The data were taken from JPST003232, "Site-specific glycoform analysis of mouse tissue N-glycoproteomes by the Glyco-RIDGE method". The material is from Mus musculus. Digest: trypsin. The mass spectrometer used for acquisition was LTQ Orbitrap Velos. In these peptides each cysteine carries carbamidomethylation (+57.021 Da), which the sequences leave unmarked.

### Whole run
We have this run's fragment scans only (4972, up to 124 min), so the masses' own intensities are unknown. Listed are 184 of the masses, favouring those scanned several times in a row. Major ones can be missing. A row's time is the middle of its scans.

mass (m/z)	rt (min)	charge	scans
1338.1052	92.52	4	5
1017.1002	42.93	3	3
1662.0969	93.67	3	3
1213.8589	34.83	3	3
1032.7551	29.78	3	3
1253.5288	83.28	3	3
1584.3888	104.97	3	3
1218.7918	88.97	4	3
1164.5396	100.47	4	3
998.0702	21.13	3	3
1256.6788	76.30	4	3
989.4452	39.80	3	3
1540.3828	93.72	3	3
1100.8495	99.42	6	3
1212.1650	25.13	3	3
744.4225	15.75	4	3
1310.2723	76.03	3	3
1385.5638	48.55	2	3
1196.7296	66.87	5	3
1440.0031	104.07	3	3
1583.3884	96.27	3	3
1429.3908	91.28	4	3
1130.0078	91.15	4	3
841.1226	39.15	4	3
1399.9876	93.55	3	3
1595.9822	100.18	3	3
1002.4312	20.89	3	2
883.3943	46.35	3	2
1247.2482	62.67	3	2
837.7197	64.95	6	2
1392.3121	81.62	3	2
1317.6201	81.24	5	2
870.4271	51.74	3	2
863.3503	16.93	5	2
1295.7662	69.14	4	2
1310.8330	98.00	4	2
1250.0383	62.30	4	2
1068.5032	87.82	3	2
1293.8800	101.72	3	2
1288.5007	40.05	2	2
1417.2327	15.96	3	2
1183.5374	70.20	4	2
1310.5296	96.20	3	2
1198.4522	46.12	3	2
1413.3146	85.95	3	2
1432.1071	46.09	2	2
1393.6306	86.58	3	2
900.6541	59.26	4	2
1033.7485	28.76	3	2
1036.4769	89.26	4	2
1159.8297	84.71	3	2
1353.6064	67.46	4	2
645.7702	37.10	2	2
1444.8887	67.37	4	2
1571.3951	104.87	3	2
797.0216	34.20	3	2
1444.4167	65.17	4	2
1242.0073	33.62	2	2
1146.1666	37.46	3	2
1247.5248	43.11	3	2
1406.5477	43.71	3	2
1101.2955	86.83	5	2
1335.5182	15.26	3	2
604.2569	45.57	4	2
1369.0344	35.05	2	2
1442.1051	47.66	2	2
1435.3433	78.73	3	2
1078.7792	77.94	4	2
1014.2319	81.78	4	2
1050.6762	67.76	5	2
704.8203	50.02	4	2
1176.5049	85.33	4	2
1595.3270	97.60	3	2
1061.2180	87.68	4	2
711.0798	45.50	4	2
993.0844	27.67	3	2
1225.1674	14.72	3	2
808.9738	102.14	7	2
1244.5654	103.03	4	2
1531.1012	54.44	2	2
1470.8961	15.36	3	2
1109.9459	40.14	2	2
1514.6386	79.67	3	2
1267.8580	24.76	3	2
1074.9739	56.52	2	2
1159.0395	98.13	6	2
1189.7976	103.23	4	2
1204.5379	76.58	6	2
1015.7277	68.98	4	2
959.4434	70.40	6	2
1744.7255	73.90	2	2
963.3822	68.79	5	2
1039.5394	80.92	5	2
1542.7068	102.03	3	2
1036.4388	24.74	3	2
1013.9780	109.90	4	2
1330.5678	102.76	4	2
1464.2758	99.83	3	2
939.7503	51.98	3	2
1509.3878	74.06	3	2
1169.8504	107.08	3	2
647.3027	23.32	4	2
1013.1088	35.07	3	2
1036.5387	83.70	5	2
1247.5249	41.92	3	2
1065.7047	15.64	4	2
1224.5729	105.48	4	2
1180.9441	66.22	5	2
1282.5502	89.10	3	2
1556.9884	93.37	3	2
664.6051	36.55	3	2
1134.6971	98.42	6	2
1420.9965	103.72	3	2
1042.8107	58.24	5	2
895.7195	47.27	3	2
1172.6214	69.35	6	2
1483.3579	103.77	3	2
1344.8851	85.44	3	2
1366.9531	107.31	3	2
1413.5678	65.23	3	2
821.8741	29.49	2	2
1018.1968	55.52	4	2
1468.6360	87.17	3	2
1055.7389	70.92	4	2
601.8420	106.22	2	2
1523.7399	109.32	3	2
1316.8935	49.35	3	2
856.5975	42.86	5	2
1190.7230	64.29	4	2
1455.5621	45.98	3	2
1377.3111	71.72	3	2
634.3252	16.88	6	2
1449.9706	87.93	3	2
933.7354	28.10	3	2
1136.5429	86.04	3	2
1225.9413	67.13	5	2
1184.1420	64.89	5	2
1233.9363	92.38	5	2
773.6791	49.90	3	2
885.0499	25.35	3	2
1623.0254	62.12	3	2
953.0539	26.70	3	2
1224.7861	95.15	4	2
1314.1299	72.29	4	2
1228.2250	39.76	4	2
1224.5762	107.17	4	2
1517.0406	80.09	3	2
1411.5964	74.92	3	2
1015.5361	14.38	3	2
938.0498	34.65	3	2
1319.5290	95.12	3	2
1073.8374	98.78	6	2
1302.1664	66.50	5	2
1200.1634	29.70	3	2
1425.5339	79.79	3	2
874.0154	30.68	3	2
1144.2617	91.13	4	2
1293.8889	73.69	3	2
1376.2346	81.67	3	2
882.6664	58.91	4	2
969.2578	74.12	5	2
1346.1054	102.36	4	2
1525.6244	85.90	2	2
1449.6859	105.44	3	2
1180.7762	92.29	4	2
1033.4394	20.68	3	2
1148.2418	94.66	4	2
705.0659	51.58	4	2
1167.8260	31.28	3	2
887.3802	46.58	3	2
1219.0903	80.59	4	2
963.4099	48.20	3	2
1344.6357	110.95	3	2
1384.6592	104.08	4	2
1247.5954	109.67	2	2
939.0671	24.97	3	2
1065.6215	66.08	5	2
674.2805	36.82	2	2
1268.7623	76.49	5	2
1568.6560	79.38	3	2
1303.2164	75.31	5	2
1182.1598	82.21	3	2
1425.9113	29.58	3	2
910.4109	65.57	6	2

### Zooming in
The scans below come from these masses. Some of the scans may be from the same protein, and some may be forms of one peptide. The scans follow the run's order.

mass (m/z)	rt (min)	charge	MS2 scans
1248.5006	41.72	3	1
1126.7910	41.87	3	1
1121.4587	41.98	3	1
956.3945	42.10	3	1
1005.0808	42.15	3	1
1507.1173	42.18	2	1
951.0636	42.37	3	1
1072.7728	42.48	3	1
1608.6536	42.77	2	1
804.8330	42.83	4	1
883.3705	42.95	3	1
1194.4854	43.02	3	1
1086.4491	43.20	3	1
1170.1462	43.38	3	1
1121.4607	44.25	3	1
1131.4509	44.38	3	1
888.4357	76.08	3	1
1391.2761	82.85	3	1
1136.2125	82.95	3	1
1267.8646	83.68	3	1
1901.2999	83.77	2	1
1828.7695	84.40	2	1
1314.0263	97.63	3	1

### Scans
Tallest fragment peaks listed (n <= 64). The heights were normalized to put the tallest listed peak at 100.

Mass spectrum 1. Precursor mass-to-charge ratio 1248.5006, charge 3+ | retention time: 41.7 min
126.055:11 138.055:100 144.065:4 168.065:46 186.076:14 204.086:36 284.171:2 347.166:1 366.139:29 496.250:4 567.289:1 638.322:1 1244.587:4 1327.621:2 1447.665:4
Ion assignments: 284.171 is y2 +HK | 496.250 is y4 +PD | 567.289 is y5 +A | 638.322 is y6 +A | 138.055 is HexNAc fragment | 144.065 is HexNAc fragment | 168.065 is HexNAc-2H2O | 186.076 is HexNAc-H2O | 204.086 is HexNAc | 366.139 is HexHexNAc | 1244.587 is Y0 | 1447.665 is Y1
Peptide: NLSYEAAPDHK carrying about 2499 Da of N-glycan of unsettled composition (confidence 0.90)

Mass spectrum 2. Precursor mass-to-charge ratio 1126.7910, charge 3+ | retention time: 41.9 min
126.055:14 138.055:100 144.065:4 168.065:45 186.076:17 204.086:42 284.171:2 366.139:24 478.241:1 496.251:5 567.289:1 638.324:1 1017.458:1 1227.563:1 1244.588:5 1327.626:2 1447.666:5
Ion assignments: 284.171 is y2 +HK | 496.251 is y4 +PD | 567.289 is y5 +A | 638.324 is y6 +A | 1017.458 is y9 +SYE | 478.241 is y4-H2O | 138.055 is HexNAc fragment | 144.065 is HexNAc fragment | 168.065 is HexNAc-2H2O | 186.076 is HexNAc-H2O | 204.086 is HexNAc | 366.139 is HexHexNAc | 1244.588 is Y0 | 1447.666 is Y1
Peptide: NLSYEAAPDHK plus an N-glycan near 2134 Da; its composition is open (confidence 0.90)

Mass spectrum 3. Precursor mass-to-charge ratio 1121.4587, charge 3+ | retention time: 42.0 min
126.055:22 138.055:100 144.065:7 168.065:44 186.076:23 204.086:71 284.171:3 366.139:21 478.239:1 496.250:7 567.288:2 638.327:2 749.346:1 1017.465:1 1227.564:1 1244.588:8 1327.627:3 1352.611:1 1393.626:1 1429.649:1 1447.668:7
Ion assignments: 284.171 is y2 +HK | 496.250 is y4 +PD | 567.288 is y5 +A | 638.327 is y6 +A | 1017.465 is y9 +SYE | 749.346 is b7 | 478.239 is y4-H2O | 138.055 is HexNAc fragment | 144.065 is HexNAc fragment | 168.065 is HexNAc-2H2O | 186.076 is HexNAc-H2O | 204.086 is HexNAc | 366.139 is HexHexNAc | 1244.588 is Y0 | 1447.668 is Y1
Peptide: NLSYEAAPDHK plus an N-glycan near 2118 Da; its composition is open (confidence 0.90)

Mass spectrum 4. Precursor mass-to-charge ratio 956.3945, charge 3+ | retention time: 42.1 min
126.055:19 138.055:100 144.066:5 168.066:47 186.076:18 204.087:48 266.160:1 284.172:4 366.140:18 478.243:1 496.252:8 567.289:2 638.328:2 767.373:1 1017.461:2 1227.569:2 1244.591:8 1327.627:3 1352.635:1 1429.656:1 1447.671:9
Ion assignments: 284.172 is y2 +HK | 496.252 is y4 +PD | 567.289 is y5 +A | 638.328 is y6 +A | 767.373 is y7 +E | 1017.461 is y9 +SY | 266.160 is y2-H2O | 478.243 is y4-H2O | 138.055 is HexNAc fragment | 144.066 is HexNAc fragment | 168.066 is HexNAc-2H2O | 186.076 is HexNAc-H2O | 204.087 is HexNAc | 366.140 is HexHexNAc | 1244.591 is Y0 | 1447.671 is Y1
Peptide: N(HexNAc4Hex5)LSYEAAPDHK (confidence 0.90)

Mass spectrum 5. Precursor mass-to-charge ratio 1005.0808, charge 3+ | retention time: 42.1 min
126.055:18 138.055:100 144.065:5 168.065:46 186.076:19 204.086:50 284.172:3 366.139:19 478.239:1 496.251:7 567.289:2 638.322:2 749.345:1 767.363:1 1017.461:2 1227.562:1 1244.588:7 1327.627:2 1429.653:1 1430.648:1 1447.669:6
Ion assignments: 284.172 is y2 +HK | 496.251 is y4 +PD | 567.289 is y5 +A | 638.322 is y6 +A | 767.363 is y7 +E | 1017.461 is y9 +SY | 749.345 is b7 | 478.239 is y4-H2O | 138.055 is HexNAc fragment | 144.065 is HexNAc fragment | 168.065 is HexNAc-2H2O | 186.076 is HexNAc-H2O | 204.086 is HexNAc | 366.139 is HexHexNAc | 1244.588 is Y0 | 1447.669 is Y1
Peptide: NLSYEAAPDHK plus an N-glycan near 1769 Da; its composition is open (confidence 0.90)

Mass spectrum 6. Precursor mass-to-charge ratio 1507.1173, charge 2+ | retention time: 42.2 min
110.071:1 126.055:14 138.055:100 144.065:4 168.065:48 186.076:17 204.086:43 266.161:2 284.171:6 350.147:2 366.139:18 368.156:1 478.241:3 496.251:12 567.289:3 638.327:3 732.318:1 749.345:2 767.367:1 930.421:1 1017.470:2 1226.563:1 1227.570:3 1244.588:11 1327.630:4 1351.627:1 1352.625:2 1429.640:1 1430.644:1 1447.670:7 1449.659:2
Ion assignments: 284.171 is y2 +HK | 496.251 is y4 +PD | 567.289 is y5 +A | 638.327 is y6 +A | 767.367 is y7 +E | 930.421 is y8 +Y | 1017.470 is y9 +S | 749.345 is b7 | 266.161 is y2-H2O | 478.241 is y4-H2O | 732.318 is b7-NH3 | 138.055 is HexNAc fragment | 144.065 is HexNAc fragment | 168.065 is HexNAc-2H2O | 186.076 is HexNAc-H2O | 204.086 is HexNAc | 366.139 is HexHexNAc | 1244.588 is Y0 | 1447.670 is Y1 | 350.147 is int PDH | 110.071 is immonium H
Peptide: NLSYEAAPDHK carrying about 1769 Da of N-glycan of unsettled composition (confidence 0.90)

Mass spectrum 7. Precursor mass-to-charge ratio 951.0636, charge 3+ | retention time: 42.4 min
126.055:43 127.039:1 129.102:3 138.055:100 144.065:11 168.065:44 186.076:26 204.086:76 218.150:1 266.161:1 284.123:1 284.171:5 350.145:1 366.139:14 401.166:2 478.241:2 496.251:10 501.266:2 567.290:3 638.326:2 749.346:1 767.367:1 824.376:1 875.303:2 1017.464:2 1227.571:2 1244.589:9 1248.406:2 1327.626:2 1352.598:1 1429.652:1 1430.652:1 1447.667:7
Ion assignments: 284.171 is y2 +HK | 496.251 is y4 +PD | 567.290 is y5 +A | 638.326 is y6 +A | 767.367 is y7 +E | 1017.464 is y9 +SY | 749.346 is b7 | 129.102 is y1-H2O | 266.161 is y2-H2O | 478.241 is y4-H2O | 138.055 is HexNAc fragment | 144.065 is HexNAc fragment | 168.065 is HexNAc-2H2O | 186.076 is HexNAc-H2O | 204.086 is HexNAc | 366.139 is HexHexNAc | 1244.589 is Y0 | 1447.667 is Y1 | 284.123 is int APD | 350.145 is int PDH
Peptide: NLSYEAAPDHK plus an N-glycan near 1607 Da; its composition is open (confidence 0.90)

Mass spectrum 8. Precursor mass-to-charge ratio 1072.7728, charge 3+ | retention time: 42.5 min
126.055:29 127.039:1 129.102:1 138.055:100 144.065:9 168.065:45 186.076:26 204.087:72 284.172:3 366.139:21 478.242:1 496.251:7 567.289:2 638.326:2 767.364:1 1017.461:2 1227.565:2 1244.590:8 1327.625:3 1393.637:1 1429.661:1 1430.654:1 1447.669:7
Ion assignments: 284.172 is y2 +HK | 496.251 is y4 +PD | 567.289 is y5 +A | 638.326 is y6 +A | 767.364 is y7 +E | 1017.461 is y9 +SY | 129.102 is y1-H2O | 478.242 is y4-H2O | 138.055 is HexNAc fragment | 144.065 is HexNAc fragment | 168.065 is HexNAc-2H2O | 186.076 is HexNAc-H2O | 204.087 is HexNAc | 366.139 is HexHexNAc | 1244.590 is Y0 | 1447.669 is Y1
Peptide: NLSYEAAPDHK plus an N-glycan near 1972 Da; its composition is open (confidence 0.90)

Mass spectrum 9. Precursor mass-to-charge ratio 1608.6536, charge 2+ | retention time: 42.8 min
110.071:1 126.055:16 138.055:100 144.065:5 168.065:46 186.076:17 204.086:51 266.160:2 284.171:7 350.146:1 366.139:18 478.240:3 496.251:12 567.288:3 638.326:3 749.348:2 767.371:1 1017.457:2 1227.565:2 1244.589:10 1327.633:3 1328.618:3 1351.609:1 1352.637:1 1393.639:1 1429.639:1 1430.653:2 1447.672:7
Ion assignments: 284.171 is y2 +HK | 496.251 is y4 +PD | 567.288 is y5 +A | 638.326 is y6 +A | 767.371 is y7 +E | 1017.457 is y9 +SY | 749.348 is b7 | 266.160 is y2-H2O | 478.240 is y4-H2O | 138.055 is HexNAc fragment | 144.065 is HexNAc fragment | 168.065 is HexNAc-2H2O | 186.076 is HexNAc-H2O | 204.086 is HexNAc | 366.139 is HexHexNAc | 1244.589 is Y0 | 1447.672 is Y1 | 350.146 is int PDH | 110.071 is immonium H
Peptide: NLSYEAAPDHK with an N-glycan of about 1972 Da, composition not settled (confidence 0.90)

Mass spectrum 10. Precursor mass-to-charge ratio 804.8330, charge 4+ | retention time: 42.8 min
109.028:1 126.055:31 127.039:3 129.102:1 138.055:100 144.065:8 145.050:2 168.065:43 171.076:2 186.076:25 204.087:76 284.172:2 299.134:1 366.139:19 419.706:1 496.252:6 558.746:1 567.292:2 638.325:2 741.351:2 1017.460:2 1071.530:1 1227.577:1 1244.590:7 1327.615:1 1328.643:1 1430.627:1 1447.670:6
Ion assignments: 284.172 is y2 +HK | 496.252 is y4 +PD | 567.292 is y5 +A | 638.325 is y6 +A | 1017.460 is y9 +SYE | 129.102 is y1-H2O | 138.055 is HexNAc fragment | 144.065 is HexNAc fragment | 168.065 is HexNAc-2H2O | 186.076 is HexNAc-H2O | 204.087 is HexNAc | 366.139 is HexHexNAc | 1244.590 is Y0 | 1447.670 is Y1
Peptide: NLSYEAAPDHK, glycosylated (about 1972 Da of glycan, composition uncertain) (confidence 0.90)

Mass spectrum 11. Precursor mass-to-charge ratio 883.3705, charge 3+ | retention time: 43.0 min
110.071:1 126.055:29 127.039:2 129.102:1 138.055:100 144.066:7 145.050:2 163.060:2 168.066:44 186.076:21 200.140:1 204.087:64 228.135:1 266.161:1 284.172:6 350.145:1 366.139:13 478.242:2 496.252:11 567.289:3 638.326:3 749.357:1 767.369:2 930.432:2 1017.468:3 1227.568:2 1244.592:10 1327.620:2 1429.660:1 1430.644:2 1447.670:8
Ion assignments: 284.172 is y2 +HK | 496.252 is y4 +PD | 567.289 is y5 +A | 638.326 is y6 +A | 767.369 is y7 +E | 930.432 is y8 +Y | 1017.468 is y9 +S | 228.135 is b2 +NL | 129.102 is y1-H2O | 266.161 is y2-H2O | 478.242 is y4-H2O | 200.140 is a2 | 138.055 is HexNAc fragment | 144.066 is HexNAc fragment | 168.066 is HexNAc-2H2O | 186.076 is HexNAc-H2O | 204.087 is HexNAc | 366.139 is HexHexNAc | 1244.592 is Y0 | 1447.670 is Y1 | 350.145 is int PDH | 110.071 is immonium H
Peptide: NLSYEAAPDHK with an N-glycan of about 1404 Da, composition not settled (confidence 0.90)

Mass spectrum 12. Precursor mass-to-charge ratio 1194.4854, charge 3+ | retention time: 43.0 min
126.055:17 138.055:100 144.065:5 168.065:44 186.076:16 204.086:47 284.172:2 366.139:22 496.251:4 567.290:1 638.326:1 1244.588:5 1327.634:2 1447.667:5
Ion assignments: 284.172 is y2 +HK | 496.251 is y4 +PD | 567.290 is y5 +A | 638.326 is y6 +A | 138.055 is HexNAc fragment | 144.065 is HexNAc fragment | 168.065 is HexNAc-2H2O | 186.076 is HexNAc-H2O | 204.086 is HexNAc | 366.139 is HexHexNAc | 1244.588 is Y0 | 1447.667 is Y1
Peptide: NLSYEAAPDHK with an N-glycan of about 2337 Da, composition not settled (confidence 0.90)

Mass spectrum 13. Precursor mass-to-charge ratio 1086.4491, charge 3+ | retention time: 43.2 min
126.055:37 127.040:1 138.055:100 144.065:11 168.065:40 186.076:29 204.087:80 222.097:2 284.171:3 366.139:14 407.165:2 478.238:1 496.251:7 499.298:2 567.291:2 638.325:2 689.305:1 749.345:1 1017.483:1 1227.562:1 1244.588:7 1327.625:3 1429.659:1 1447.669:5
Ion assignments: 284.171 is y2 +HK | 496.251 is y4 +PD | 567.291 is y5 +A | 638.325 is y6 +A | 749.345 is b7 | 478.238 is y4-H2O | 138.055 is HexNAc fragment | 144.065 is HexNAc fragment | 168.065 is HexNAc-2H2O | 186.076 is HexNAc-H2O | 204.087 is HexNAc | 366.139 is HexHexNAc | 1244.588 is Y0 | 1447.669 is Y1
Peptide: NLSYEAAPDHK, glycosylated (about 2013 Da of glycan, composition uncertain) (confidence 0.90)

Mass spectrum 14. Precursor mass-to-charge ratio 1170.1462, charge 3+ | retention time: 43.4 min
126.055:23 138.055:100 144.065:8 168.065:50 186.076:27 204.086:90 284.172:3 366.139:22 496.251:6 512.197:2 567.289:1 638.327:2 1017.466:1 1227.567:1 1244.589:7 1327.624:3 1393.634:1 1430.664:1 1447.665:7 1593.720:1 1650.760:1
Ion assignments: 284.172 is y2 +HK | 496.251 is y4 +PD | 567.289 is y5 +A | 638.327 is y6 +A | 1017.466 is y9 +SYE | 138.055 is HexNAc fragment | 144.065 is HexNAc fragment | 168.065 is HexNAc-2H2O | 186.076 is HexNAc-H2O | 204.086 is HexNAc | 366.139 is HexHexNAc | 512.197 is HexHexNAcFuc | 1244.589 is Y0 | 1447.665 is Y1 | 1593.720 is Y1+Fuc | 1650.760 is Y2
Peptide: NLSYEAAPDHK carrying about 2264 Da of N-glycan of unsettled composition (confidence 0.90)

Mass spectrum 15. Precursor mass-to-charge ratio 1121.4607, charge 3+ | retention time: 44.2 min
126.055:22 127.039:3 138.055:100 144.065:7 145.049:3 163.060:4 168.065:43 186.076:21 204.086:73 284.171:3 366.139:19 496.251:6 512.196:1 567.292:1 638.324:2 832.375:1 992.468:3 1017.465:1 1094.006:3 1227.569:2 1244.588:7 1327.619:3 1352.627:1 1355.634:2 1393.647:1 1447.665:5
Ion assignments: 284.171 is y2 +HK | 496.251 is y4 +PD | 567.292 is y5 +A | 638.324 is y6 +A | 1017.465 is y9 +SYE | 138.055 is HexNAc fragment | 144.065 is HexNAc fragment | 168.065 is HexNAc-2H2O | 186.076 is HexNAc-H2O | 204.086 is HexNAc | 366.139 is HexHexNAc | 512.196 is HexHexNAcFuc | 1244.588 is Y0 | 1447.665 is Y1
Peptide: NLSYEAAPDHK carrying about 2118 Da of N-glycan of unsettled composition (confidence 0.90)

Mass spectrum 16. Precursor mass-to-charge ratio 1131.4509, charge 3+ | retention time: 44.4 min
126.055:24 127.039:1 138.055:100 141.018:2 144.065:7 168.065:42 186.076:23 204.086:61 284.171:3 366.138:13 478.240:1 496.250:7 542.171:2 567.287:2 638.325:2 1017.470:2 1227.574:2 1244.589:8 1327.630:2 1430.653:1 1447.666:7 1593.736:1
Ion assignments: 284.171 is y2 +HK | 496.250 is y4 +PD | 567.287 is y5 +A | 638.325 is y6 +A | 1017.470 is y9 +SYE | 478.240 is y4-H2O | 138.055 is HexNAc fragment | 144.065 is HexNAc fragment | 168.065 is HexNAc-2H2O | 186.076 is HexNAc-H2O | 204.086 is HexNAc | 366.138 is HexHexNAc | 1244.589 is Y0 | 1447.666 is Y1 | 1593.736 is Y1+Fuc
Peptide: NLSYEAAPDHK plus an N-glycan near 2148 Da; its composition is open (confidence 0.90)

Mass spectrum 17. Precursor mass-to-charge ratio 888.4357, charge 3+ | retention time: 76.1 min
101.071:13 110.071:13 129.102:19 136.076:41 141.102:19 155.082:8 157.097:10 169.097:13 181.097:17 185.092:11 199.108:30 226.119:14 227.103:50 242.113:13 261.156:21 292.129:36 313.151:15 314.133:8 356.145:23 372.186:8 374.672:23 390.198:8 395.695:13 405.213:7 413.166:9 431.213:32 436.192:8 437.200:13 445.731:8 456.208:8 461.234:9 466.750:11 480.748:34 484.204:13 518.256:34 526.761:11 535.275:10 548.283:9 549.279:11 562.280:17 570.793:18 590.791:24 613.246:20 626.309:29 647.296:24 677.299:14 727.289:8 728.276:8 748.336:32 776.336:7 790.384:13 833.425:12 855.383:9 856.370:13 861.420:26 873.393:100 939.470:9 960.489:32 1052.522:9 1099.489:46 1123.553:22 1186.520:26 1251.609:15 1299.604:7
Ion assignments: 261.156 is y2 +NK | 390.198 is y3 +E | 461.234 is y4 +A | 518.256 is y5 +G | 647.296 is y6 +E | 776.336 is y7 +E | 873.393 is y8 +P | 437.200 is y8^2 | 1099.489 is y10 +PE | 1186.520 is y11 +S | 1299.604 is y12 +L | 169.097 is b2 +AP | 226.119 is b3 +G | 313.151 is b4 +S | 748.336 is b8 | 374.672 is b8^2 | 861.420 is b9 +I | 431.213 is b9^2 | 960.489 is b10 +V | 480.748 is b10^2 | 1123.553 is b11 +Y | 562.280 is b11^2 | 1251.609 is b12 +Q | 626.309 is b12^2 | 129.102 is y1-H2O | 372.186 is y3-H2O | 855.383 is y8-H2O | 856.370 is y8-NH3 | 141.102 is a2 | 833.425 is a9 | 155.082 is int PG | 157.097 is int SP-CO | 185.092 is int SP | 199.108 is int PE-CO | 227.103 is int PE | 242.113 is int PGS | 292.129 is int YQ | 314.133 is int SPE | 356.145 is int EPE | 405.213 is int YQL | 413.166 is int PEEG | 436.192 is int PNSH | 484.204 is int PEEGA | 549.279 is int PNSHI | 613.246 is int PEEGAE | 101.071 is immonium Q | 110.071 is immonium H | 136.076 is immonium Y
Peptide: APGSPNSHIVYQLLSPEPEEGAENK (confidence 0.99)

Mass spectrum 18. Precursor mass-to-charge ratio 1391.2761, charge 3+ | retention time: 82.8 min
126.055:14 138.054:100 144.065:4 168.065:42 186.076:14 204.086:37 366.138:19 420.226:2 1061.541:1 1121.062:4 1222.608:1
Ion assignments: nothing assigned
Peptide: unidentified

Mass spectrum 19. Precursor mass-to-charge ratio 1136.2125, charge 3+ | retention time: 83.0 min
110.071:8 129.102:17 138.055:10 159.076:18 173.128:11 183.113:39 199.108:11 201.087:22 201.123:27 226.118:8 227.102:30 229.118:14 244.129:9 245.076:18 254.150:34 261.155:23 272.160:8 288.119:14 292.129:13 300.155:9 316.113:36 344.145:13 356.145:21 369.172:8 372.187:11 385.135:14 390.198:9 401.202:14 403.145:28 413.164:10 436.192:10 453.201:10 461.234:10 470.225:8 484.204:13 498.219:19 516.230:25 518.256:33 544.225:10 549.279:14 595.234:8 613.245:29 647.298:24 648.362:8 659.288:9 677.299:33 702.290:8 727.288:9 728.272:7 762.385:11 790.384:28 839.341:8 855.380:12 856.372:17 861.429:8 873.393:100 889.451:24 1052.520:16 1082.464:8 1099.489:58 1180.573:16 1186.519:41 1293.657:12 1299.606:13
Against scan 17, the neutral mass is about 743.33 Da heavier. The peaks in common include scan 17's y3, y4, y5, y6, y8, y10, y11 and y12.
Ion assignments: 261.155 is y2 +NK | 390.198 is y3 +E | 461.234 is y4 +A | 518.256 is y5 +G | 647.298 is y6 +E | 873.393 is y8 +PE | 1099.489 is y10 +PE | 1186.519 is y11 +S | 1299.606 is y12 +L | 201.123 is b2 +LS | 272.160 is b3 +A | 401.202 is b4 +E | 516.230 is b5 +D | 129.102 is y1-H2O | 244.129 is y2-NH3 | 372.187 is y3-H2O | 855.380 is y8-H2O | 856.372 is y8-NH3 | 1082.464 is y10-NH3 | 183.113 is b2-H2O | 254.150 is b3-H2O | 498.219 is b5-H2O | 173.128 is a2 | 159.076 is int SA | 199.108 is int PE-CO | 201.087 is int AE | 226.118 is int APG | 227.102 is int PE | 229.118 is int DL | 245.076 is int ED | 288.119 is int SAE | 292.129 is int YQ | 300.155 is int LDA | 316.113 is int AED | 344.145 is int DLD | 356.145 is int EPE | 403.145 is int SAED | 413.164 is int PEEG | 436.192 is int PNSH | 484.204 is int PEEGA | 549.279 is int PNSHI | 613.245 is int PEEGAE | 110.071 is immonium H
Peptide: LSAEDLDAPGSPNSHIVYQLLSPEPEEGAENK (confidence 0.90)

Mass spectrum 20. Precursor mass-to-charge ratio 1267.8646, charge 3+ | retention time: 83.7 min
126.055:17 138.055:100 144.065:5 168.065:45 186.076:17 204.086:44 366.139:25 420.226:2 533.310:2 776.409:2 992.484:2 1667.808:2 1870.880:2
Ion assignments: 420.226 is y3 +CIK | 533.310 is y4 +L | 776.409 is y6 +GW | 992.484 is y8 +SE | 138.055 is HexNAc fragment | 144.065 is HexNAc fragment | 168.065 is HexNAc-2H2O | 186.076 is HexNAc-H2O | 204.086 is HexNAc | 366.139 is HexHexNAc | 1667.808 is Y0 | 1870.880 is Y1
Peptide: FSLVNDSEGWLCIK, glycosylated (about 2134 Da of glycan, composition uncertain) (confidence 0.90)

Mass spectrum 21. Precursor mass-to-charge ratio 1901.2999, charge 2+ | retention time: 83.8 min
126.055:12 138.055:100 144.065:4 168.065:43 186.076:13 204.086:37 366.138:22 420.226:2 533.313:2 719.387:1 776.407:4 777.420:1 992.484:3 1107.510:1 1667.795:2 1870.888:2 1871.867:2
Ion assignments: 420.226 is y3 +CIK | 533.313 is y4 +L | 719.387 is y5 +W | 776.407 is y6 +G | 992.484 is y8 +SE | 1107.510 is y9 +D | 138.055 is HexNAc fragment | 144.065 is HexNAc fragment | 168.065 is HexNAc-2H2O | 186.076 is HexNAc-H2O | 204.086 is HexNAc | 366.138 is HexHexNAc | 1667.795 is Y0 | 1870.888 is Y1
Peptide: FSLVNDSEGWLCIK, glycosylated (about 2134 Da of glycan, composition uncertain) (confidence 0.90)

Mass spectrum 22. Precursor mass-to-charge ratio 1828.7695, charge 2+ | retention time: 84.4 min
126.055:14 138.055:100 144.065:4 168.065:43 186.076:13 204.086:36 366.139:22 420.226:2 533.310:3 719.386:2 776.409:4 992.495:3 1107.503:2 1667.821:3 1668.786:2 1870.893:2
Ion assignments: 420.226 is y3 +CIK | 533.310 is y4 +L | 719.386 is y5 +W | 776.409 is y6 +G | 992.495 is y8 +SE | 1107.503 is y9 +D | 138.055 is HexNAc fragment | 144.065 is HexNAc fragment | 168.065 is HexNAc-2H2O | 186.076 is HexNAc-H2O | 204.086 is HexNAc | 366.139 is HexHexNAc | 1667.821 is Y0 | 1870.893 is Y1
Peptide: FSLVN(HexNAc5Hex6)DSEGWLCIK as its M+1 isotope (confidence 0.90)

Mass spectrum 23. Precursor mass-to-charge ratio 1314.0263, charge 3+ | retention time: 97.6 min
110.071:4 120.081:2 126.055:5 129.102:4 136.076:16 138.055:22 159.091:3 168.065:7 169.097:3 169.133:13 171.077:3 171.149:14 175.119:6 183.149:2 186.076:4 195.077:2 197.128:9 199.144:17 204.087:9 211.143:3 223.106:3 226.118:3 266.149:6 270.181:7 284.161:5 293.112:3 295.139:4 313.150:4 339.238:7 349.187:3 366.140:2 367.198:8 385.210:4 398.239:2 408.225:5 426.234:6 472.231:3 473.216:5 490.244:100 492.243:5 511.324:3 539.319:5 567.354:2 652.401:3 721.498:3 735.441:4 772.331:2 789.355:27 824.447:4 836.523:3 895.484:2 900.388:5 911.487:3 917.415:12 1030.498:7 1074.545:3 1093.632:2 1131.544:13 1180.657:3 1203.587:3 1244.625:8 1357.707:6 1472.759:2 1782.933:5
Ion assignments: 175.119 is y1 +R | 490.244 is y4 +PMS | 789.355 is y7 +PSD | 917.415 is y8 +Q | 1030.498 is y9 +I | 1131.544 is y10 +T | 1244.625 is y11 +L | 1357.707 is y12 +L | 1782.933 is y17 | 199.144 is b2 +VV | 270.181 is b3 +A | 721.498 is b7 | 836.523 is b8 +D | 1093.632 is b10 +QE | 1180.657 is b11 +S | 1472.759 is b13 +YE | 472.231 is y4-H2O | 473.216 is y4-NH3 | 772.331 is y7-NH3 | 900.388 is y8-NH3 | 171.149 is a2 | 169.097 is int AP | 169.133 is int PV-CO | 183.149 is int PL-CO | 197.128 is int PV | 211.143 is int PL | 226.118 is int QP | 266.149 is int PVS-H2O | 284.161 is int PVS | 293.112 is int YE | 295.139 is int QPS-H2O | 313.150 is int QPS | 339.238 is int PLK | 385.210 is int PVST | 426.234 is int IQPS | 539.319 is int PAGSLL | 567.354 is int PLKLD | 136.076 is immonium Y
Peptide: VVAPLKLDQESYETSIPVSTPAGSLLLTIQPSDPMSR (confidence 0.90)

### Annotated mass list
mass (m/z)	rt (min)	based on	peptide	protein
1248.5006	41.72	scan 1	NLSYEAAPDHK with an N-glycan of about 2499 Da, composition not settled	Cdh16
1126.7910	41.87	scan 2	NLSYEAAPDHK with an N-glycan of about 2134 Da, composition not settled	Cdh16
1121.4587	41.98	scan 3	NLSYEAAPDHK plus an N-glycan near 2118 Da; its composition is open	Cdh16
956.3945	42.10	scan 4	N(HexNAc4Hex5)LSYEAAPDHK	Cdh16
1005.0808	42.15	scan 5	NLSYEAAPDHK carrying about 1769 Da of N-glycan of unsettled composition	Cdh16
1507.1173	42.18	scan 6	NLSYEAAPDHK, glycosylated (about 1769 Da of glycan, composition uncertain)	Cdh16
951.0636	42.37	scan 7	NLSYEAAPDHK, glycosylated (about 1607 Da of glycan, composition uncertain)	Cdh16
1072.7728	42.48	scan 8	NLSYEAAPDHK, glycosylated (about 1972 Da of glycan, composition uncertain)	Cdh16
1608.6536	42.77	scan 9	NLSYEAAPDHK with an N-glycan of about 1972 Da, composition not settled	Cdh16
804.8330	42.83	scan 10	NLSYEAAPDHK, glycosylated (about 1972 Da of glycan, composition uncertain)	Cdh16
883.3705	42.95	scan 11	NLSYEAAPDHK, glycosylated (about 1404 Da of glycan, composition uncertain)	Cdh16
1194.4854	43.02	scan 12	NLSYEAAPDHK, glycosylated (about 2337 Da of glycan, composition uncertain)	Cdh16
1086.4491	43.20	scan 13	NLSYEAAPDHK plus an N-glycan near 2013 Da; its composition is open	Cdh16
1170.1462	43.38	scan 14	NLSYEAAPDHK carrying about 2264 Da of N-glycan of unsettled composition	Cdh16
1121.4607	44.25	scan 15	NLSYEAAPDHK with an N-glycan of about 2118 Da, composition not settled	Cdh16
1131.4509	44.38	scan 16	NLSYEAAPDHK plus an N-glycan near 2148 Da; its composition is open	Cdh16
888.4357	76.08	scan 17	APGSPNSHIVYQLLSPEPEEGAENK	Cdh16
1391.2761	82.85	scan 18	unknown	-
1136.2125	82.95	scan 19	LSAEDLDAPGSPNSHIVYQLLSPEPEEGAENK	Cdh16
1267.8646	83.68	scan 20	FSLVNDSEGWLCIK carrying about 2134 Da of N-glycan of unsettled composition	Cdh16
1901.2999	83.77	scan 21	FSLVNDSEGWLCIK, glycosylated (about 2134 Da of glycan, composition uncertain)	Cdh16
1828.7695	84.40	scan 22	FSLVN(HexNAc5Hex6)DSEGWLCIK as its M+1 isotope	Cdh16
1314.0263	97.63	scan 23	VVAPLKLDQESYETSIPVSTPAGSLLLTIQPSDPMSR	Cdh16

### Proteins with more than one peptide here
- Scans 1, 2, 3, 4, 5, 6, 7, 8, 9, 10, 11, 12, 13, 14, 15, 16, 17, 19, 20, 21, 22 and 23: 5 peptides of Cadherin-16 (Cdh16, O88338). These scans cover residues 360-391, 519-529, 560-596 and 600-613 of its 830 residues.